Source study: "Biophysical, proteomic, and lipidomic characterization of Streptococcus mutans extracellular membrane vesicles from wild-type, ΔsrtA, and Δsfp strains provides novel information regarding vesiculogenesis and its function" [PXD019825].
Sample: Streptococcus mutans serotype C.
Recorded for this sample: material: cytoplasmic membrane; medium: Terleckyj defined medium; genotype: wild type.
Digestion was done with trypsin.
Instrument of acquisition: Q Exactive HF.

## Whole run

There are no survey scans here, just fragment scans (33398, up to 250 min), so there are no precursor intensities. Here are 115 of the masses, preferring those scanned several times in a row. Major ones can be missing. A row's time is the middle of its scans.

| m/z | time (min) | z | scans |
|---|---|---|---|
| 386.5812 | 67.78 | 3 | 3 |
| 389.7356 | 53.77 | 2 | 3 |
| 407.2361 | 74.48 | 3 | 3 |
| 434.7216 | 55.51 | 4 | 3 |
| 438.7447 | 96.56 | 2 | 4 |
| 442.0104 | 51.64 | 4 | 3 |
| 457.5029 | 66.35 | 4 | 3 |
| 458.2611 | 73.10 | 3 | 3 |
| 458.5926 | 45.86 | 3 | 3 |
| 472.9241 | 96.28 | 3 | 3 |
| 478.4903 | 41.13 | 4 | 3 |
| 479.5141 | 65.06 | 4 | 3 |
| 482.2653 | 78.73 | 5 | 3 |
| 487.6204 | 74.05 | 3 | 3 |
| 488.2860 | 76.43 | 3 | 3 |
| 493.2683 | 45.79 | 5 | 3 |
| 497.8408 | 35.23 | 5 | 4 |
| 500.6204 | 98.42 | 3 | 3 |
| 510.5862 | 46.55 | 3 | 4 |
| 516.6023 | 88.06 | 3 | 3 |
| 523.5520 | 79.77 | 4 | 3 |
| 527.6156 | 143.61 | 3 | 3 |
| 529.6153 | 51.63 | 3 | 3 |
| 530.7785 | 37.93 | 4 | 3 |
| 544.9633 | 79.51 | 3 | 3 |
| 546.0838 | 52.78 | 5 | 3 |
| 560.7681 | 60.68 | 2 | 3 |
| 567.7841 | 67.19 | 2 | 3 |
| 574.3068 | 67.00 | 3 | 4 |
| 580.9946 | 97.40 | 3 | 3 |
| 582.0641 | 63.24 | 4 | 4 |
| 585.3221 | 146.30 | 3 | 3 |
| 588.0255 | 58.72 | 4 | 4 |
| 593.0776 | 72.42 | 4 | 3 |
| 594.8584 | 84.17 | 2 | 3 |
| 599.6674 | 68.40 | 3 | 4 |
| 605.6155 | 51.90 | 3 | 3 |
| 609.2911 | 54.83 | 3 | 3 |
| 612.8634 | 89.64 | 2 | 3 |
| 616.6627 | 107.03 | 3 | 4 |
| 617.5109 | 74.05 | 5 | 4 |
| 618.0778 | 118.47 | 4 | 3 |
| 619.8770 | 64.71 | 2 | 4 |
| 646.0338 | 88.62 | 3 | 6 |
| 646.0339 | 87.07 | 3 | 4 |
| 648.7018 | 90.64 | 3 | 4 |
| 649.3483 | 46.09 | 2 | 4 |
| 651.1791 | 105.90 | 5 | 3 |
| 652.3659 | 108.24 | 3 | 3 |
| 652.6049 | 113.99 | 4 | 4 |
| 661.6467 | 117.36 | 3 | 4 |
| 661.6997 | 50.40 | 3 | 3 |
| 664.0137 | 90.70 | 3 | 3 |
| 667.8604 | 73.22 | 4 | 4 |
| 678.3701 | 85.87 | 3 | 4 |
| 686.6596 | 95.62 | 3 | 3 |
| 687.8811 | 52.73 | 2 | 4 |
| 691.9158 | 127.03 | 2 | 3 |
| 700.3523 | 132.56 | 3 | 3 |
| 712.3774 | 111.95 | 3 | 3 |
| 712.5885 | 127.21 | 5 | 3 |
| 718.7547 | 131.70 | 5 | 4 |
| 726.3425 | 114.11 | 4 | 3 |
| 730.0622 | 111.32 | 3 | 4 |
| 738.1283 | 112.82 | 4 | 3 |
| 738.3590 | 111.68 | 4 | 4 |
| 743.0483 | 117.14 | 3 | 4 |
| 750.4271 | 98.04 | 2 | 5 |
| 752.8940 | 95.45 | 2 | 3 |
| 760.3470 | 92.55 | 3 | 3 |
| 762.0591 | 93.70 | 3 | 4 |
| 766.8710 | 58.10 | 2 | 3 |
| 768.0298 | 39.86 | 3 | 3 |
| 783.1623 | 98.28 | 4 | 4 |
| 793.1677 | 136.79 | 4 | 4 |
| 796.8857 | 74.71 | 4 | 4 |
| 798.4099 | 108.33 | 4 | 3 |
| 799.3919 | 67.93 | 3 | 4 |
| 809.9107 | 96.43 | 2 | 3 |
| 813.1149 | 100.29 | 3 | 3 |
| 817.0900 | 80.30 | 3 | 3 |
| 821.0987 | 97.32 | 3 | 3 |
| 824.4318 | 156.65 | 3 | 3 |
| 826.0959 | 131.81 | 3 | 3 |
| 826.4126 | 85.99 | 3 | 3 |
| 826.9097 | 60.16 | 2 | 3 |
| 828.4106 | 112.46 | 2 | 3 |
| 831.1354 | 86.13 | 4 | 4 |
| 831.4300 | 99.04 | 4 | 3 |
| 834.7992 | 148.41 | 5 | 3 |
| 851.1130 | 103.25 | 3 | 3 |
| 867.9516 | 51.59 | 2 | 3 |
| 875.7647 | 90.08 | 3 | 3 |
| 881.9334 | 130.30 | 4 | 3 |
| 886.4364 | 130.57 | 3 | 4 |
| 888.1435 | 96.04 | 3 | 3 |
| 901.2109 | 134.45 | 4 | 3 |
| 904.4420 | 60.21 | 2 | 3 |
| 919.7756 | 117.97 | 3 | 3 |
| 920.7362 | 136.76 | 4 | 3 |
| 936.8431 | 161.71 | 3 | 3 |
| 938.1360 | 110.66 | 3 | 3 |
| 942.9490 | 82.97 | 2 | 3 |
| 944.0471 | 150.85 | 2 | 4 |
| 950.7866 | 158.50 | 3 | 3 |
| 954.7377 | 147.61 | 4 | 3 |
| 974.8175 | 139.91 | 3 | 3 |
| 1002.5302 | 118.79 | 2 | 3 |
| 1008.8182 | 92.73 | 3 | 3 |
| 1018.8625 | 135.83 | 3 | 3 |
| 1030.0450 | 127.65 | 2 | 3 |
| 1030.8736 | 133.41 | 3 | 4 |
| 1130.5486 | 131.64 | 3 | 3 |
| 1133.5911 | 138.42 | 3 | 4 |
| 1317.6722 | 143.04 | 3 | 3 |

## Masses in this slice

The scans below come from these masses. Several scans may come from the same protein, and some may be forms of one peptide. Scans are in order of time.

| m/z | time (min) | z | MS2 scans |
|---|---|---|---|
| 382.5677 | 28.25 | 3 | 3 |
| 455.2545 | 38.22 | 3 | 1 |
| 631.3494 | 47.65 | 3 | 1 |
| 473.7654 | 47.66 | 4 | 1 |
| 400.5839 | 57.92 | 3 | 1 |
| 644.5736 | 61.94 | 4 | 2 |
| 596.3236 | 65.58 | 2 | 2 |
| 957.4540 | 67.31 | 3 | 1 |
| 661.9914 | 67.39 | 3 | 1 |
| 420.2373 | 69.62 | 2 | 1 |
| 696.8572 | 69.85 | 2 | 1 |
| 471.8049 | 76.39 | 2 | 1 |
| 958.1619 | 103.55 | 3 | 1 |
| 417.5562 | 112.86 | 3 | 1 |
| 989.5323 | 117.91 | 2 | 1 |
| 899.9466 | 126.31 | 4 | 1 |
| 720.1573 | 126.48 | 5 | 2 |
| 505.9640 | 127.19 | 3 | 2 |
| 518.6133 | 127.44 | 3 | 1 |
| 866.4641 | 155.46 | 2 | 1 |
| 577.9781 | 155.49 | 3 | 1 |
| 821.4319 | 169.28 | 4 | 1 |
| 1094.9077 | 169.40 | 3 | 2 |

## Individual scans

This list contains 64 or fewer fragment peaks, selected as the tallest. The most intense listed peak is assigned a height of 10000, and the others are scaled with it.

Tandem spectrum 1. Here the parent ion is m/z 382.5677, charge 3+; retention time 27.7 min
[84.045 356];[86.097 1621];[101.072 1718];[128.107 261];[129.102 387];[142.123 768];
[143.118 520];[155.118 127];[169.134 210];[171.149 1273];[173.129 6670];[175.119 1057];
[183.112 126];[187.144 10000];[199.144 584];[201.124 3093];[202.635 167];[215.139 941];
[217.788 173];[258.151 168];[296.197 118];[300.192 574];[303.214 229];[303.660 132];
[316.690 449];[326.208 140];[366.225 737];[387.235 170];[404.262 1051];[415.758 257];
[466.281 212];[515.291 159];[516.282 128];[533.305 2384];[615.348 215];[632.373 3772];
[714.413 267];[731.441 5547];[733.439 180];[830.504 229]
What each peak is:
84.045 → Imm-E-H2O
86.097 → Imm-L/I
171.149 → internal-VV-CO
173.129 → internal-TV-CO
175.119 → y1
183.112 → internal-TV-H2O
187.144 → a2
199.144 → internal-VV
201.124 → internal-TV
202.635 → y3++
215.139 → b2
258.151 → y4-H2O++
300.192 → internal-TVV
303.214 → y2
316.690 → y5++
366.225 → y6++
387.235 → y3-NH3
404.262 → y3
415.758 → y7++
466.281 → y8++
515.291 → y4-H2O
516.282 → y4-NH3
533.305 → y4
615.348 → y5-NH3
632.373 → y5
714.413 → y6-NH3
731.441 → y6
830.504 → y7
Peptide: TITVVVETKR
Conf.: 99%
Also possible: none
Source protein: Small ribosomal subunit protein uS17 (rpsQ, Q8DS22)

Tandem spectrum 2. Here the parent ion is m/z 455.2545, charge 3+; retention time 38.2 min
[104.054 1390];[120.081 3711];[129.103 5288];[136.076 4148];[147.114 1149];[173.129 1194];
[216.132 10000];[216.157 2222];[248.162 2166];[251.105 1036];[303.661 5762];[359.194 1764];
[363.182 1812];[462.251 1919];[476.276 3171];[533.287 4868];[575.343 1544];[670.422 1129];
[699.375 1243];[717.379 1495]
What each peak is:
104.054 → Imm-M
129.103 → y1-H2O
147.114 → y1
248.162 → y2
359.194 → y3-H2O
476.276 → y4
575.343 → y5
Peptide: MDKTITVVVETK
Conf.: 90%
Also possible: none
Source protein: Small ribosomal subunit protein uS17 (rpsQ, Q8DS22)

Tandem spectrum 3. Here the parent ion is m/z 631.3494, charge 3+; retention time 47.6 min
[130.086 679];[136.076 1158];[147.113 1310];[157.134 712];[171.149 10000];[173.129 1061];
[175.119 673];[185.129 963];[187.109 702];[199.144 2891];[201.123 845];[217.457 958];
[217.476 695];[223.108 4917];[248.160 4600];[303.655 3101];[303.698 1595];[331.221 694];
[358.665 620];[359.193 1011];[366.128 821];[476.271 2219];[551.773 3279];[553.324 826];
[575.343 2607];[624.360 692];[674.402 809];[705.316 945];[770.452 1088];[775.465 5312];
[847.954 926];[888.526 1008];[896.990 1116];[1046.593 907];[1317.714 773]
Against scan 2, the neutral mass is about 528.28 Da heavier. Shared peaks include scan 2's y1, y2, y4 and y5.
What each peak is:
130.086 → y1-NH3
147.113 → y1
171.149 → a2
173.129 → internal-TV-CO
187.109 → internal-VS
199.144 → b2
201.123 → internal-TV
248.160 → y2
359.193 → y3-H2O
476.271 → y4
575.343 → y5
674.402 → y6
775.465 → y7
888.526 → y8
896.990 → y16++
1317.714 → b12
Peptide: VVSDKMDKTITVVVETK
Conf.: 99%
Also possible: none
Source protein: Small ribosomal subunit protein uS17 (rpsQ, Q8DS22)

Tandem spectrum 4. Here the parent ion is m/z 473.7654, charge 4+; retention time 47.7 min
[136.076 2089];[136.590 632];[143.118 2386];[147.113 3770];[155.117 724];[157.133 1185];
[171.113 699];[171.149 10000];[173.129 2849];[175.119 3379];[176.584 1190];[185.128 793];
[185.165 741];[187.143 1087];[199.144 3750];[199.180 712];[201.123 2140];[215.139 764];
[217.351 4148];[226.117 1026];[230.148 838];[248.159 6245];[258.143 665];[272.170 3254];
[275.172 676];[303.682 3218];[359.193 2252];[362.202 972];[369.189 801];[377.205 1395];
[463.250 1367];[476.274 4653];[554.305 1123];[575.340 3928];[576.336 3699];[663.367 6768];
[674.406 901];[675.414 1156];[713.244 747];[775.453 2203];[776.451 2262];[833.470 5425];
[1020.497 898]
Same neutral mass as scan 3, at another charge and at about the same time. Shared peaks include that scan's b2, y1, y2, y4, y5, y6 and y7.
What each peak is:
147.113 → y1
171.149 → a2
173.129 → internal-TV-CO
187.143 → internal-TI-CO
199.144 → b2
201.123 → internal-TV
215.139 → internal-TI
230.148 → y2-H2O
248.159 → y2
359.193 → y3-H2O
377.205 → y3
476.274 → y4
575.340 → y5
674.406 → y6
775.453 → y7
Peptide: VVSDKMDKTITVVVETK
Conf.: 99%
Also possible: none
Source protein: Small ribosomal subunit protein uS17 (rpsQ, Q8DS22)

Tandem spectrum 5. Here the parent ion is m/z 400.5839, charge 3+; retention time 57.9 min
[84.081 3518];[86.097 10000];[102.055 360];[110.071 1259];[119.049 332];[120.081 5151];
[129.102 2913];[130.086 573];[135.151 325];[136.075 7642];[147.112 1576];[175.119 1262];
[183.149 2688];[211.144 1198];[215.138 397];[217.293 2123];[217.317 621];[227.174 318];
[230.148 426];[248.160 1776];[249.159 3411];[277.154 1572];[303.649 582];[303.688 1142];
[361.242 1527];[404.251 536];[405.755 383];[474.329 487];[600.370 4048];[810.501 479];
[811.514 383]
What each peak is:
84.081 → Imm-K-NH3
86.097 → Imm-L/I
102.055 → Imm-E
129.102 → y1-H2O
130.086 → y1-NH3
136.075 → Imm-Y
147.112 → y1
183.149 → internal-LP-CO
211.144 → internal-LP
249.159 → a2
277.154 → b2
404.251 → y3
405.755 → y7++
600.370 → b5
810.501 → y7
Peptide: LYLPLPVKEK
Conf.: 99%
Also possible: none
Source protein: ABC transporter permease (IGS65_003030, A0AAX1K451)

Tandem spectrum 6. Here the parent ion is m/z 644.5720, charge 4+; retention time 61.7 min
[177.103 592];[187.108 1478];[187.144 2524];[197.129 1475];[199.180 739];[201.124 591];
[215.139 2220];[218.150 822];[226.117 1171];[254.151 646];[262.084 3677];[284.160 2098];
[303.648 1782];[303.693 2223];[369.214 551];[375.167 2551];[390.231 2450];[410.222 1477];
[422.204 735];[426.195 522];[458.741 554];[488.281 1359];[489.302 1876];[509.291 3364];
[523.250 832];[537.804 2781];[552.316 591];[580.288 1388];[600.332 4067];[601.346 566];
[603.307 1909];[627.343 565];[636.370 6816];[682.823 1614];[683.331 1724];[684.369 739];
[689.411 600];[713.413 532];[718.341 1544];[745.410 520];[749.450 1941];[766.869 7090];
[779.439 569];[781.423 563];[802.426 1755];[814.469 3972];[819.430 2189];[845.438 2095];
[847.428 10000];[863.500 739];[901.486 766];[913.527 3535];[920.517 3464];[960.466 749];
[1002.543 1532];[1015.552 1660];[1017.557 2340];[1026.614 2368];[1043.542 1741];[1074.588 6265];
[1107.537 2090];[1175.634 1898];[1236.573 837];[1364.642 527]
What each peak is:
199.180 → a2
226.117 → internal-PAG
426.195 → internal-PAGAE
488.281 → y4
603.307 → y5
627.343 → b5
682.823 → y12++
684.369 → b6
718.341 → y13++
766.869 → y14++
819.430 → a7
845.438 → y7
847.428 → b7
960.466 → y8
1015.552 → a9
1043.542 → b9
1107.537 → y9
1236.573 → y10
1364.642 → y12
Peptide: ILREN(+0.98)GYPVPAGAEFDNKDEALR
Conf.: 95%
Also possible: none
Source protein: Glutathione biosynthesis bifunctional protein GshAB (gshAB, Q8DW15)

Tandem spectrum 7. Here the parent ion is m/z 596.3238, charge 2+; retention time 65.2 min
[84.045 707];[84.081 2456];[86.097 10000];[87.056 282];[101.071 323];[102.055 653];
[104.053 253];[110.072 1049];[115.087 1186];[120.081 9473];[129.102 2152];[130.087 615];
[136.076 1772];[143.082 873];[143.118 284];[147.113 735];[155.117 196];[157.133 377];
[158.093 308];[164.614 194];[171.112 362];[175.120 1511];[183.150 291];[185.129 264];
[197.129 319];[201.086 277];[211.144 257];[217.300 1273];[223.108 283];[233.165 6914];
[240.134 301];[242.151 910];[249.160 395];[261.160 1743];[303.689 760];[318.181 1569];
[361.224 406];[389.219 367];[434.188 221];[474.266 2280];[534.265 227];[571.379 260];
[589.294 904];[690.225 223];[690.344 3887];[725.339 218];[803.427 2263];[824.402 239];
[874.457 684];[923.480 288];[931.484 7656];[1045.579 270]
What each peak is:
84.045 → Imm-E-H2O
86.097 → Imm-L/I
102.055 → Imm-E
120.081 → Imm-F
143.118 → internal-LG-CO
157.133 → internal-AI-CO
158.093 → y1-NH3
171.112 → internal-LG
175.120 → y1
185.129 → internal-AI
201.086 → internal-AE
233.165 → a2
242.151 → internal-LGA
261.160 → b2
318.181 → b3
361.224 → a4
389.219 → b4
474.266 → y4
589.294 → y5
690.344 → y6
803.427 → y7
874.457 → y8
931.484 → y9
Peptide: FLGAITDVAER
Conf.: 99%
Also possible: none
Source protein: Glutathione biosynthesis bifunctional protein GshAB (gshAB, Q8DW15)

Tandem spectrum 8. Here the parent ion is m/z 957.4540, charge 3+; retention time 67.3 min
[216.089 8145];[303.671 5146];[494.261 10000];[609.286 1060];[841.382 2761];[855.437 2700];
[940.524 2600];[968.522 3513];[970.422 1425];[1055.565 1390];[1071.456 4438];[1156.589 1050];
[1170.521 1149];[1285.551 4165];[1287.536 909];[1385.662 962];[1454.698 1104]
What each peak is:
494.261 → y4
609.286 → y5
841.382 → y7
855.437 → b8
940.524 → a9
968.522 → b9
970.422 → y8
1055.565 → b10
1071.456 → y9
1156.589 → b11
1170.521 → y10
1285.551 → y11
1385.662 → b14
1454.698 → b15-H2O
Peptide: VNLRGNSNISTGGDSIDVTETMDPSYK
Conf.: 90%
Also possible: none
Source protein: Glutathione biosynthesis bifunctional protein GshAB (gshAB, Q8DW15)

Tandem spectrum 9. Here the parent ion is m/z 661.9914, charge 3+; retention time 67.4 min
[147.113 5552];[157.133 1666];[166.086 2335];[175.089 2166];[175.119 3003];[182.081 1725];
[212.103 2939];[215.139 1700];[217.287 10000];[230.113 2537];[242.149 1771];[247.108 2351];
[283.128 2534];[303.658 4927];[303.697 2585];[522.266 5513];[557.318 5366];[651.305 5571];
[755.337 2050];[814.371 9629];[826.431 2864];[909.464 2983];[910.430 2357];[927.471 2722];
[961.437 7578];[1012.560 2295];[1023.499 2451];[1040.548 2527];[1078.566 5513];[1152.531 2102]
What each peak is:
175.119 → y1
522.266 → y4
651.305 → y5
814.371 → y6
910.430 → b7
961.437 → y7
1023.499 → b8
Peptide: KYYPETQIFYESPYR
Conf.: 90%
Also possible: none
Source protein: Ribosomal RNA small subunit methyltransferase I (rsmI, A0AAX1K2L7)

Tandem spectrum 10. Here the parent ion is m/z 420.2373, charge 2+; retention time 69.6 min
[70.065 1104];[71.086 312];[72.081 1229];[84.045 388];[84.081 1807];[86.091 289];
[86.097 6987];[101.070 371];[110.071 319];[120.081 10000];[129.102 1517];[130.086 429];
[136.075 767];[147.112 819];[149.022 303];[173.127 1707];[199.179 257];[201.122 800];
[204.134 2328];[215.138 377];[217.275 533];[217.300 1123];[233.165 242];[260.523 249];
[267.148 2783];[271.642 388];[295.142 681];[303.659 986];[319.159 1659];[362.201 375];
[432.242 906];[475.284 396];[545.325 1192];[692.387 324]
What each peak is:
84.081 → Imm-K-NH3
86.097 → Imm-L/I
120.081 → Imm-F
129.102 → y1-H2O
130.086 → y1-NH3
147.112 → y1
204.134 → y2
267.148 → a2
295.142 → b2
319.159 → y3
432.242 → y4
545.325 → y5
692.387 → y6
Peptide: FFILDGK
Conf.: 99%
Also possible: none
Source protein: Glutathione biosynthesis bifunctional protein GshAB (gshAB, Q8DW15)

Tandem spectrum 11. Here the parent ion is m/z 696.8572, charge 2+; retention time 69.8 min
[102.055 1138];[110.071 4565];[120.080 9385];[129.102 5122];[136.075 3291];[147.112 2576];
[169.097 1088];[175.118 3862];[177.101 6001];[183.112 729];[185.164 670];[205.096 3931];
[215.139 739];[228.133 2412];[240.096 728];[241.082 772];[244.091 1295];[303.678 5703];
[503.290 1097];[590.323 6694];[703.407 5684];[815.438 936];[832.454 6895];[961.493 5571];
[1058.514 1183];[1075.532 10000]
What each peak is:
102.055 → Imm-E
120.080 → Imm-F
175.118 → y1
177.101 → a2
205.096 → b2
228.133 → internal-LN
244.091 → internal-NE
503.290 → y4
590.323 → y5
703.407 → y6
832.454 → y7
961.493 → y8
1058.514 → y9-NH3
1075.532 → y9
Peptide: GFLNEELSQTVR
Conf.: 99%
Also possible: none
Source protein: Glutathione biosynthesis bifunctional protein GshAB (gshAB, Q8DW15)

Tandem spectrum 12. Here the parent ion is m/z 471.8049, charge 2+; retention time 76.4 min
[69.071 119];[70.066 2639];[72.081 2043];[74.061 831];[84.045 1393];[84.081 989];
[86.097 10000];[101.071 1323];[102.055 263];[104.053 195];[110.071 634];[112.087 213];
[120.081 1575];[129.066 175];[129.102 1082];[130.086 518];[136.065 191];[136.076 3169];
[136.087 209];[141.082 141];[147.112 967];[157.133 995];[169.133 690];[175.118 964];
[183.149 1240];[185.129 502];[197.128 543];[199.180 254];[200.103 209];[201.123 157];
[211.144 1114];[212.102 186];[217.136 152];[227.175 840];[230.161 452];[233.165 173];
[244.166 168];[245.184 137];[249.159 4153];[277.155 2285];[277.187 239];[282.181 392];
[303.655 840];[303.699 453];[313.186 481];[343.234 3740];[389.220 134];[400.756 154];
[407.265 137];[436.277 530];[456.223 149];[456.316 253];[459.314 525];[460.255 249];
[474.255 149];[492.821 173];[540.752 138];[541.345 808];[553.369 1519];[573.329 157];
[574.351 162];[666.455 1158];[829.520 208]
Relative to scan 5, this peptide measures about 257.13 Da lighter. The peaks in common include that scan's b2 and y1. Shifted by that mass, divided by the ion's charge: that scan's y7 to 553.369 (y5 here), y7++ to 277.187 (y5++ here).
What each peak is:
70.066 → Imm-P
72.081 → Imm-V
84.081 → Imm-K-NH3
86.097 → Imm-L/I
129.102 → y1-H2O
130.086 → y1-NH3
136.076 → Imm-Y
147.112 → y1
169.133 → internal-PV-CO
183.149 → internal-LP-CO
197.128 → internal-PV
211.144 → internal-LP
249.159 → a2
277.155 → b2
277.187 → y5++
343.234 → y3
407.265 → internal-PLPV
456.316 → y4
553.369 → y5
666.455 → y6
829.520 → y7
Peptide: LYLPLPVK
Conf.: 99%
Also possible: none
Source protein: ABC transporter permease (IGS65_003030, A0AAX1K451)

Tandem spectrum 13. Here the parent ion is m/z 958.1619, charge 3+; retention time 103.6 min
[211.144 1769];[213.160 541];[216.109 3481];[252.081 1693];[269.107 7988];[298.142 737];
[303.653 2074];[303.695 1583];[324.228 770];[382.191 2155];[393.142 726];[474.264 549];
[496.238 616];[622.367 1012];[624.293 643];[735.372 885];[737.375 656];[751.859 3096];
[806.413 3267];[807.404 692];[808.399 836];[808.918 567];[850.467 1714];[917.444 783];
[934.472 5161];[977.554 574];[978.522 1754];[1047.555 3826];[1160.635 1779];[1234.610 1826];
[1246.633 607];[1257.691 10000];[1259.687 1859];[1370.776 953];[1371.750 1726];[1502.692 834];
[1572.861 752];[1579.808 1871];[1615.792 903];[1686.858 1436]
What each peak is:
211.144 → internal-LP
269.107 → b2
324.228 → internal-LPL
382.191 → b3
474.264 → y4
496.238 → b4
624.293 → b5
735.372 → y6
737.375 → b6
751.859 → b13++
806.413 → y7
808.399 → b14++
850.467 → b7
917.444 → y8-NH3
934.472 → y8
978.522 → b8
1047.555 → y9
1160.635 → y10
1257.691 → y11
1370.776 → y12
1502.692 → b13
1572.861 → y14
1615.792 → b14
1686.858 → y15
Peptide: MHINQLLQHANSDLPLLQANFGLER
Conf.: 90%
Also possible: none
Source protein: Glutathione biosynthesis bifunctional protein GshAB (gshAB, Q8DW15)

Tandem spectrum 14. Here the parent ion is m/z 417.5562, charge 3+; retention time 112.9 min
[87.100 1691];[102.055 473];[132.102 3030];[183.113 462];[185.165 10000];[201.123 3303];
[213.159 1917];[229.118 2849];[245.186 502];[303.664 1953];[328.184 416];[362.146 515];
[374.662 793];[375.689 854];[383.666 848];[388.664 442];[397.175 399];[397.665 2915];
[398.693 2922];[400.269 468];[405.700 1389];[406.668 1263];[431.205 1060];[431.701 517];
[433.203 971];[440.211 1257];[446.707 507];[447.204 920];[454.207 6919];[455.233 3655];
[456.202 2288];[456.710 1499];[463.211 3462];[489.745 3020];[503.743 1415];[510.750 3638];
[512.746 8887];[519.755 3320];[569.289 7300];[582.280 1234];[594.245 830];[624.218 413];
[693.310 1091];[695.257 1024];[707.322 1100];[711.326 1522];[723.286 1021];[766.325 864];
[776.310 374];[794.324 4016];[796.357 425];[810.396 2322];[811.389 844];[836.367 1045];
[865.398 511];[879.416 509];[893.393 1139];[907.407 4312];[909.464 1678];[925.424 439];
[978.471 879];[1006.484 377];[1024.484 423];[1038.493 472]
What each peak is:
102.055 → Imm-E
132.102 → y1
185.165 → a2
213.159 → b2
245.186 → y2
582.280 → y5
693.310 → y6-H2O
711.326 → y6
810.396 → y7
836.367 → b7
879.416 → a8
907.407 → b8
909.464 → y8
1006.484 → b9
1038.493 → y9
Peptide: LVEVVEEAVII, carrying a calcium ion in place of two protons (+37.947 Da) at an undetermined site
Conf.: 90%
Also possible: none
Source protein: Small ribosomal subunit protein uS17 (rpsQ, Q8DS22)

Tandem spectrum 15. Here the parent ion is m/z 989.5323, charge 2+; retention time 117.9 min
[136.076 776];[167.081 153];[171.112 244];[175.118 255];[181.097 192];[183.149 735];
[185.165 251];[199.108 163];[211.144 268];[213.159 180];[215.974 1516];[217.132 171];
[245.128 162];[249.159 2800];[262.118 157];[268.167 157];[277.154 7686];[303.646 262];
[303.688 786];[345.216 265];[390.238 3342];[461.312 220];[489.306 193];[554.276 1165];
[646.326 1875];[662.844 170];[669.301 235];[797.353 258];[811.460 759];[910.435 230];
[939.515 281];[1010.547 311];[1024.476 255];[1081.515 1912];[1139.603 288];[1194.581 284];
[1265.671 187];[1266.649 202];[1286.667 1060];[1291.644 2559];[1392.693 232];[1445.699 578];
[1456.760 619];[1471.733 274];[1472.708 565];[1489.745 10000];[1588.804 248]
What each peak is:
136.076 → Imm-Y
171.112 → internal-IG
175.118 → y1
181.097 → internal-PT-H2O
183.149 → internal-PI-CO
185.165 → internal-LV-CO
199.108 → internal-PT
211.144 → internal-PI
213.159 → internal-LV
249.159 → a2
268.167 → internal-PIG
277.154 → b2
390.238 → b3
461.312 → a4
489.306 → b4
554.276 → y4
646.326 → y11++
669.301 → y5
797.353 → y6
910.435 → y7
1024.476 → y8
1081.515 → y9
1194.581 → y10
1291.644 → y11
1392.693 → y12
1471.733 → y13-H2O
1472.708 → y13-NH3
1489.745 → y13
1588.804 → y14
Peptide: LYLVPTPIGNLQDMTFR
Conf.: 90%
Also possible: none
Source protein: Ribosomal RNA small subunit methyltransferase I (rsmI, A0AAX1K2L7)

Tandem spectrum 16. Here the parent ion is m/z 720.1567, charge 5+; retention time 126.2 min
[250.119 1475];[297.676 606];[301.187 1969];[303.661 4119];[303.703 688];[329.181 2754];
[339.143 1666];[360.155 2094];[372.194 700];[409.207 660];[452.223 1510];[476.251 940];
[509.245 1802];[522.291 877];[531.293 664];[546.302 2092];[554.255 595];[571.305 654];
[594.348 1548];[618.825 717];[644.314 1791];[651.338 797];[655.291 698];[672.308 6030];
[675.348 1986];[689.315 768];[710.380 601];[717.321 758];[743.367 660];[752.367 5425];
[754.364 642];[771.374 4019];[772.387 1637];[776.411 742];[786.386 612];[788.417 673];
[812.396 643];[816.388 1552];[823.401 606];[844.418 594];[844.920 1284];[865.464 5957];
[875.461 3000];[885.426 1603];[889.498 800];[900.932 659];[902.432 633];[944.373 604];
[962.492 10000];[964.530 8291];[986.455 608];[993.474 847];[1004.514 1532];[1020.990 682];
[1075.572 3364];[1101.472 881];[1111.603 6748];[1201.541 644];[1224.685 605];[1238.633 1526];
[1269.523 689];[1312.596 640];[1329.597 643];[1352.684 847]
What each peak is:
339.143 → b3
360.155 → internal-PFD
452.223 → b4
509.245 → b5
546.302 → y4
644.314 → a6
655.291 → b6-NH3
672.308 → b6
675.348 → y5
689.315 → internal-PFDSLE
771.374 → b7
788.417 → y6
875.461 → y7
885.426 → b8
900.932 → b16++
962.492 → y8
986.455 → b9
993.474 → b18-NH3++
1020.990 → y17++
1075.572 → y9
1238.633 → y10
1312.596 → b12-NH3
1329.597 → b12
1352.684 → y11
Peptide: NSHLGYVNTDDIKVPFDSLENYISSIEHYVK
Conf.: 99%
Also possible: none
Source protein: Glutathione biosynthesis bifunctional protein GshAB (gshAB, Q8DW15)

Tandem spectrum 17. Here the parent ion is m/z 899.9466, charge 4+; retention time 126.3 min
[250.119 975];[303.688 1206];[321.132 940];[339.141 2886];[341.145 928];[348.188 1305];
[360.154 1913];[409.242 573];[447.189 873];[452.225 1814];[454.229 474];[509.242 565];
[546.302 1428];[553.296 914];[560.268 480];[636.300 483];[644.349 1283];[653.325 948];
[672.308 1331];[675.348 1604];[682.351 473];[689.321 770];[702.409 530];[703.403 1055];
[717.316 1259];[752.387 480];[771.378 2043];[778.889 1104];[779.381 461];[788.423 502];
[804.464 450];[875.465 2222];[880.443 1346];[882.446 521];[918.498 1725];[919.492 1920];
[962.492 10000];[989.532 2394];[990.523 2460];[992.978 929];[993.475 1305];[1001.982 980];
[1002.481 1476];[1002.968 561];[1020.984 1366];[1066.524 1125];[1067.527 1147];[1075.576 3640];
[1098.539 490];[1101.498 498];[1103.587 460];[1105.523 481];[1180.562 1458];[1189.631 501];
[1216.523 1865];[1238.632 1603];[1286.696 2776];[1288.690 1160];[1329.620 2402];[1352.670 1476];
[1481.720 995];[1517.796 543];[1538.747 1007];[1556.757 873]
The same neutral mass as scan 16, at another charge and at about the same time. Recurring here: scan 16's y5, y6, y7, y8, y9, y10, y11 and y17++.
What each peak is:
321.132 → b3-H2O
339.141 → b3
360.154 → internal-PFD
409.242 → y3
447.189 → internal-PFDS
452.225 → b4
509.242 → b5
546.302 → y4
560.268 → internal-PFDSL
672.308 → b6
675.348 → y5
771.378 → b7
778.889 → b14++
788.423 → y6
875.465 → y7
962.492 → y8
992.978 → b18-H2O++
993.475 → b18-NH3++
1001.982 → b18++
1002.481 → b18++ iso1
1020.984 → y17++
1075.576 → y9
1101.498 → b10
1216.523 → b11
1238.632 → y10
1329.620 → b12
1352.670 → y11
1481.720 → y12
1538.747 → b14-H2O
1556.757 → b14
Peptide: NSHLGYVNTDDIKVPFDSLENYISSIEHYVK
Conf.: 99%
Also possible: none
Source protein: Glutathione biosynthesis bifunctional protein GshAB (gshAB, Q8DW15)

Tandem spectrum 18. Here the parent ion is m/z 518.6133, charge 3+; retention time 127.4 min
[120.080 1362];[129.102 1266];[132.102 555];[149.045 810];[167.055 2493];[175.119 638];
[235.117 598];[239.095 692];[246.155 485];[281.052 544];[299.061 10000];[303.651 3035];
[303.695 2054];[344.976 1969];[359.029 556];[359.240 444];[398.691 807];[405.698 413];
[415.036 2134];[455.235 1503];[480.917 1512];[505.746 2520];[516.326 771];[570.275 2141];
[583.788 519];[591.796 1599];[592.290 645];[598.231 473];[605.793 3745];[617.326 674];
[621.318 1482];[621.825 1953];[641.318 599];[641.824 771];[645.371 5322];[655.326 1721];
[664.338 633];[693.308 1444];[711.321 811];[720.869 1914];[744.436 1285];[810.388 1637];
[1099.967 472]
Compared with scan 14, the neutral mass is about 303.17 Da heavier. The peaks in common include scan 14's y1, y6 and y7. Moved by the same mass: that scan's b2 to 516.326 (b4 here).
What each peak is:
120.080 → Imm-F
132.102 → y1
505.746 → b8++
516.326 → b4
570.275 → b9++
605.793 → b10++
645.371 → b5
655.326 → b11++
693.308 → y6-H2O
711.321 → y6
744.436 → b6
810.388 → y7
Peptide: FRLVEVVEEAVII plus a calcium ion in place of two protons (+37.947 Da), site not determined
Conf.: 90%
Also possible: none
Source protein: Small ribosomal subunit protein uS17 (rpsQ, Q8DS22)

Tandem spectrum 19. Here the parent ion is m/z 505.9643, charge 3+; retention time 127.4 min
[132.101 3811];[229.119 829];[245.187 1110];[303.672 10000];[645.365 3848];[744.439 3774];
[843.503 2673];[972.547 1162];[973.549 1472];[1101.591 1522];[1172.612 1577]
Against scan 18, the neutral mass is about 37.95 Da lighter. Shared peaks include that scan's b5, b6 and y1.
What each peak is:
132.101 → y1
229.119 → internal-VE
245.187 → y2
645.365 → b5
744.439 → b6
843.503 → b7
972.547 → b8
1101.591 → b9
1172.612 → b10
Peptide: FRLVEVVEEAVII
Conf.: 99%
Also possible: none
Source protein: Small ribosomal subunit protein uS17 (rpsQ, Q8DS22)

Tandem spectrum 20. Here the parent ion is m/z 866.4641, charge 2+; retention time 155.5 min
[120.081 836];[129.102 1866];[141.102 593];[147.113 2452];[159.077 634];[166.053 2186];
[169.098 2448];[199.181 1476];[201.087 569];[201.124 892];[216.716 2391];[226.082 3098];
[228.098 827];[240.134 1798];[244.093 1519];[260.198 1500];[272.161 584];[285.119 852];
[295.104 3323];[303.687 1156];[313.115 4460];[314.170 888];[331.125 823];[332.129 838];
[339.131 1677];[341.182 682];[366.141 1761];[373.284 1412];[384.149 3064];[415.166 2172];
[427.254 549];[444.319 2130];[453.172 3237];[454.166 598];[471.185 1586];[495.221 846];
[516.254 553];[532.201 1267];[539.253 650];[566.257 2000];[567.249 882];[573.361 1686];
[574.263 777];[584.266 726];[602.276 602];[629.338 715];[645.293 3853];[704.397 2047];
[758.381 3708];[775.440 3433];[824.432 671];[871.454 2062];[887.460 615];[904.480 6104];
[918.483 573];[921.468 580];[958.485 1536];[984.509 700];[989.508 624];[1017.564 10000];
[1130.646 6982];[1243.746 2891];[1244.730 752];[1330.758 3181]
What each peak is:
129.102 → y1-H2O
147.113 → y1
159.077 → internal-SA
201.087 → internal-EA
201.124 → internal-SL
226.082 → b2-H2O
244.093 → b2
260.198 → y2
272.161 → internal-ASL
313.115 → b3-H2O
314.170 → internal-IEA
331.125 → b3
332.129 → internal-EAM
373.284 → y3
384.149 → b4-H2O
427.254 → internal-IIEA
444.319 → y4
471.185 → b5-H2O
573.361 → y5
584.266 → b6-H2O
602.276 → b6
704.397 → y6
775.440 → y7
887.460 → y8-NH3
904.480 → y8
1017.564 → y9
1130.646 → y10
1243.746 → y11
1330.758 → y12
Peptide: ENSASLIIEAMEALIK
Conf.: 99%
Also possible: none
Source protein: Glutathione biosynthesis bifunctional protein GshAB (gshAB, Q8DW15)

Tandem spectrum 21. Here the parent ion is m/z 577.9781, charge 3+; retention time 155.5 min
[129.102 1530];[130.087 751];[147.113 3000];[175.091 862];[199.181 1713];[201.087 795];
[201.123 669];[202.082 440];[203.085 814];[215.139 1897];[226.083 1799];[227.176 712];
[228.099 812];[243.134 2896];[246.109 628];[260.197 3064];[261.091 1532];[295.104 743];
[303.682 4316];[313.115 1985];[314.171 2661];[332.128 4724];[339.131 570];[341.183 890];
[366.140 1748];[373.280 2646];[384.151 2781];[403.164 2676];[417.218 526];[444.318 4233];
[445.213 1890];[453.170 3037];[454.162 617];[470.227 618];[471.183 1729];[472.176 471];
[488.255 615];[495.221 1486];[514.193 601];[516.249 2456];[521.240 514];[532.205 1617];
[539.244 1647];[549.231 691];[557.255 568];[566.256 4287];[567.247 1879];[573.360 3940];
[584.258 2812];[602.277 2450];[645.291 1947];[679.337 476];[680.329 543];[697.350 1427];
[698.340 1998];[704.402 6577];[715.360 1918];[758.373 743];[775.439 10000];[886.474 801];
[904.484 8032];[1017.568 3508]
The same neutral mass as scan 20, at another charge and at about the same time. The peaks in common include that scan's y2, y3, y4, y5, y6, y7, y8 and y9.
What each peak is:
129.102 → y1-H2O
130.087 → y1-NH3
147.113 → y1
175.091 → internal-AM-CO
199.181 → internal-LI-CO
201.087 → internal-EA
201.123 → internal-SL
202.082 → internal-NS
203.085 → internal-AM
215.139 → internal-IE-CO
226.083 → b2-H2O
227.176 → internal-LI
228.099 → internal-SAS-H2O
243.134 → internal-IE
246.109 → internal-SAS
260.197 → y2
261.091 → internal-ME
313.115 → b3-H2O
314.171 → internal-IEA
332.128 → internal-EAM
373.280 → y3
384.151 → b4-H2O
403.164 → internal-AMEA
444.318 → y4
445.213 → internal-IEAM
471.183 → b5-H2O
573.360 → y5
602.277 → b6
697.350 → b7-H2O
698.340 → b7-NH3
704.402 → y6
715.360 → b7
775.439 → y7
886.474 → y8-H2O
904.484 → y8
1017.568 → y9
Peptide: ENSASLIIEAMEALIK
Conf.: 99%
Also possible: none
Source protein: Glutathione biosynthesis bifunctional protein GshAB (gshAB, Q8DW15)

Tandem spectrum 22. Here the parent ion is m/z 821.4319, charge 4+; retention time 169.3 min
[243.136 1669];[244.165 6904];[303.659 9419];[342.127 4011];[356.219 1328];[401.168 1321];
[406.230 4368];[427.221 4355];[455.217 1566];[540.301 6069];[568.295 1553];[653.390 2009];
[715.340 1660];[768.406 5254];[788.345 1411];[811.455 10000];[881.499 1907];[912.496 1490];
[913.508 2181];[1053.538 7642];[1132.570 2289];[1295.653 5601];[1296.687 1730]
What each peak is:
244.165 → y2
342.127 → internal-PED
356.219 → internal-LEL
401.168 → internal-DLGD
406.230 → y7++
427.221 → b4
540.301 → b5
568.295 → internal-PEDIL
653.390 → b6
768.406 → b7
811.455 → y7
881.499 → b8
912.496 → y8
1053.538 → b10
1132.570 → y10
1295.653 → b12
Peptide: SPLELIDLGDIELLMLQQEGYTPEDILPK
Conf.: 90%
Also possible: none
Source protein: a variant or close relative of Glutathione biosynthesis bifunctional protein GshAB (gshAB, Q8DW15)

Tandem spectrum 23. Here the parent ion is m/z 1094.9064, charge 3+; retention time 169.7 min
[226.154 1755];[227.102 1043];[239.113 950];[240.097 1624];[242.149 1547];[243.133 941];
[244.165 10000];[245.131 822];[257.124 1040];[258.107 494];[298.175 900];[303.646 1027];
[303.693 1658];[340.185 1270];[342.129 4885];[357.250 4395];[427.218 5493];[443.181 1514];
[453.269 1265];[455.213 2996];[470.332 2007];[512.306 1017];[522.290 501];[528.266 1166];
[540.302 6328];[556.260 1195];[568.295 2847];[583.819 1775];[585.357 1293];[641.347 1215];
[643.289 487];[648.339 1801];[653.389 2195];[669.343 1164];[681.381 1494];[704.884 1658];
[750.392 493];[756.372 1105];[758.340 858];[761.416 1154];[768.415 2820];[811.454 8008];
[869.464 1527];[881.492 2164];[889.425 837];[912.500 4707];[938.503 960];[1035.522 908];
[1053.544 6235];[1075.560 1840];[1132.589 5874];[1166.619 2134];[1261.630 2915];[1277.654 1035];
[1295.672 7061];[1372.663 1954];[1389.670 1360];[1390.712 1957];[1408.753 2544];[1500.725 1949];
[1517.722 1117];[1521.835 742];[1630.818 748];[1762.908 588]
The same neutral mass as scan 22, at another charge and at about the same time. Recurring here: that scan's b7, b8, b10, b12, y2, y7, y8 and y10.
What each peak is:
226.154 → y2-H2O
227.102 → internal-PE
240.097 → internal-QE-H2O
242.149 → internal-LQ
243.133 → internal-LE
244.165 → y2
245.131 → internal-LM
257.124 → internal-QQ
258.107 → internal-QE
298.175 → b3
340.185 → internal-PLE
342.129 → internal-PED
357.250 → y3
427.218 → b4
453.269 → internal-PLEL
455.213 → internal-PEDI
470.332 → y4
512.306 → a5
522.290 → b5-H2O
540.302 → b5
568.295 → internal-PEDIL
585.357 → y5
653.389 → b6
681.381 → internal-PLELID
750.392 → b7-H2O
768.415 → b7
811.454 → y7
881.492 → b8
912.500 → y8
938.503 → b9
1035.522 → b10-H2O
1053.544 → b10
1075.560 → y9
1132.589 → y10
1166.619 → b11
1261.630 → y11
1277.654 → b12-H2O
1295.672 → b12
1372.663 → y12-NH3
1389.670 → y12
1408.753 → b13
1500.725 → y13-NH3
1517.722 → y13
1521.835 → b14
1630.818 → y14
Peptide: SPLELIDLGDIELLMLQQEGYTPEDILPK
Conf.: 99%
Also possible: none
Source protein: a variant or close relative of Glutathione biosynthesis bifunctional protein GshAB (gshAB, Q8DW15)

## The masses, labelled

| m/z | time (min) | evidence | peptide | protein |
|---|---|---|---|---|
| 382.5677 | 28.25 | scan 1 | TITVVVETKR | rpsQ |
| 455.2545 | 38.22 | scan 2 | MDKTITVVVETK | rpsQ |
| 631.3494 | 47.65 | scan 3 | VVSDKMDKTITVVVETK | rpsQ |
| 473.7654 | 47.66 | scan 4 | VVSDKMDKTITVVVETK | rpsQ |
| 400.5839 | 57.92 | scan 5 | LYLPLPVKEK | ABC transporter permease (A0AAX1K451) |
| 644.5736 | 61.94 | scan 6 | ILREN(+0.98)GYPVPAGAEFDNKDEALR | gshAB |
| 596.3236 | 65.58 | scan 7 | FLGAITDVAER | gshAB |
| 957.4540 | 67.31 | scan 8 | VNLRGNSNISTGGDSIDVTETMDPSYK | gshAB |
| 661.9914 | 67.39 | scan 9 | KYYPETQIFYESPYR | rsmI |
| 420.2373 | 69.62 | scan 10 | FFILDGK | gshAB |
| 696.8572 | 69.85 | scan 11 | GFLNEELSQTVR | gshAB |
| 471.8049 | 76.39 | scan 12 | LYLPLPVK | ABC transporter permease (A0AAX1K451) |
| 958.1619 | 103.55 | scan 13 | MHINQLLQHANSDLPLLQANFGLER | gshAB |
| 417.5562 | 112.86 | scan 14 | LVEVVEEAVII plus a calcium ion in place of two protons (+37.947 Da), site not determined | rpsQ |
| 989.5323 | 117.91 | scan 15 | LYLVPTPIGNLQDMTFR | rsmI |
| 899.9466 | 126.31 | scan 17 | NSHLGYVNTDDIKVPFDSLENYISSIEHYVK | gshAB |
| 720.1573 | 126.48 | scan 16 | NSHLGYVNTDDIKVPFDSLENYISSIEHYVK | gshAB |
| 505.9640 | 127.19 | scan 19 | FRLVEVVEEAVII | rpsQ |
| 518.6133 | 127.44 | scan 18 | FRLVEVVEEAVII, carrying a calcium ion in place of two protons (+37.947 Da) at an undetermined site | rpsQ |
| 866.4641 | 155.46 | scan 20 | ENSASLIIEAMEALIK | gshAB |
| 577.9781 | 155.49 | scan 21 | ENSASLIIEAMEALIK | gshAB |
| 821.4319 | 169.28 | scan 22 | SPLELIDLGDIELLMLQQEGYTPEDILPK | a variant or close relative of gshAB |
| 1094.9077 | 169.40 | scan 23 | SPLELIDLGDIELLMLQQEGYTPEDILPK | a variant or close relative of gshAB |

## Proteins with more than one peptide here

- Scans 1, 2, 3, 4, 14, 18 and 19: 5 peptides of Small ribosomal subunit protein uS17 (rpsQ, Q8DS22). These scans cover residues 13-30 and 74-86 of its 86 residues.
- Scans 5 and 12: 2 peptides of ABC transporter permease (IGS65_003030, A0AAX1K451). These scans cover residues 105-114 of its 535 residues.
- Scans 6, 7, 8, 10, 11, 13, 16, 17, 20, 21, 22 and 23: 9 peptides of Glutathione biosynthesis bifunctional protein GshAB (gshAB, Q8DW15) or of its close relatives.
- Scans 9 and 15: 2 peptides of Ribosomal RNA small subunit methyltransferase I (rsmI, A0AAX1K2L7). These scans cover residues 16-32 and 162-176 of its 288 residues.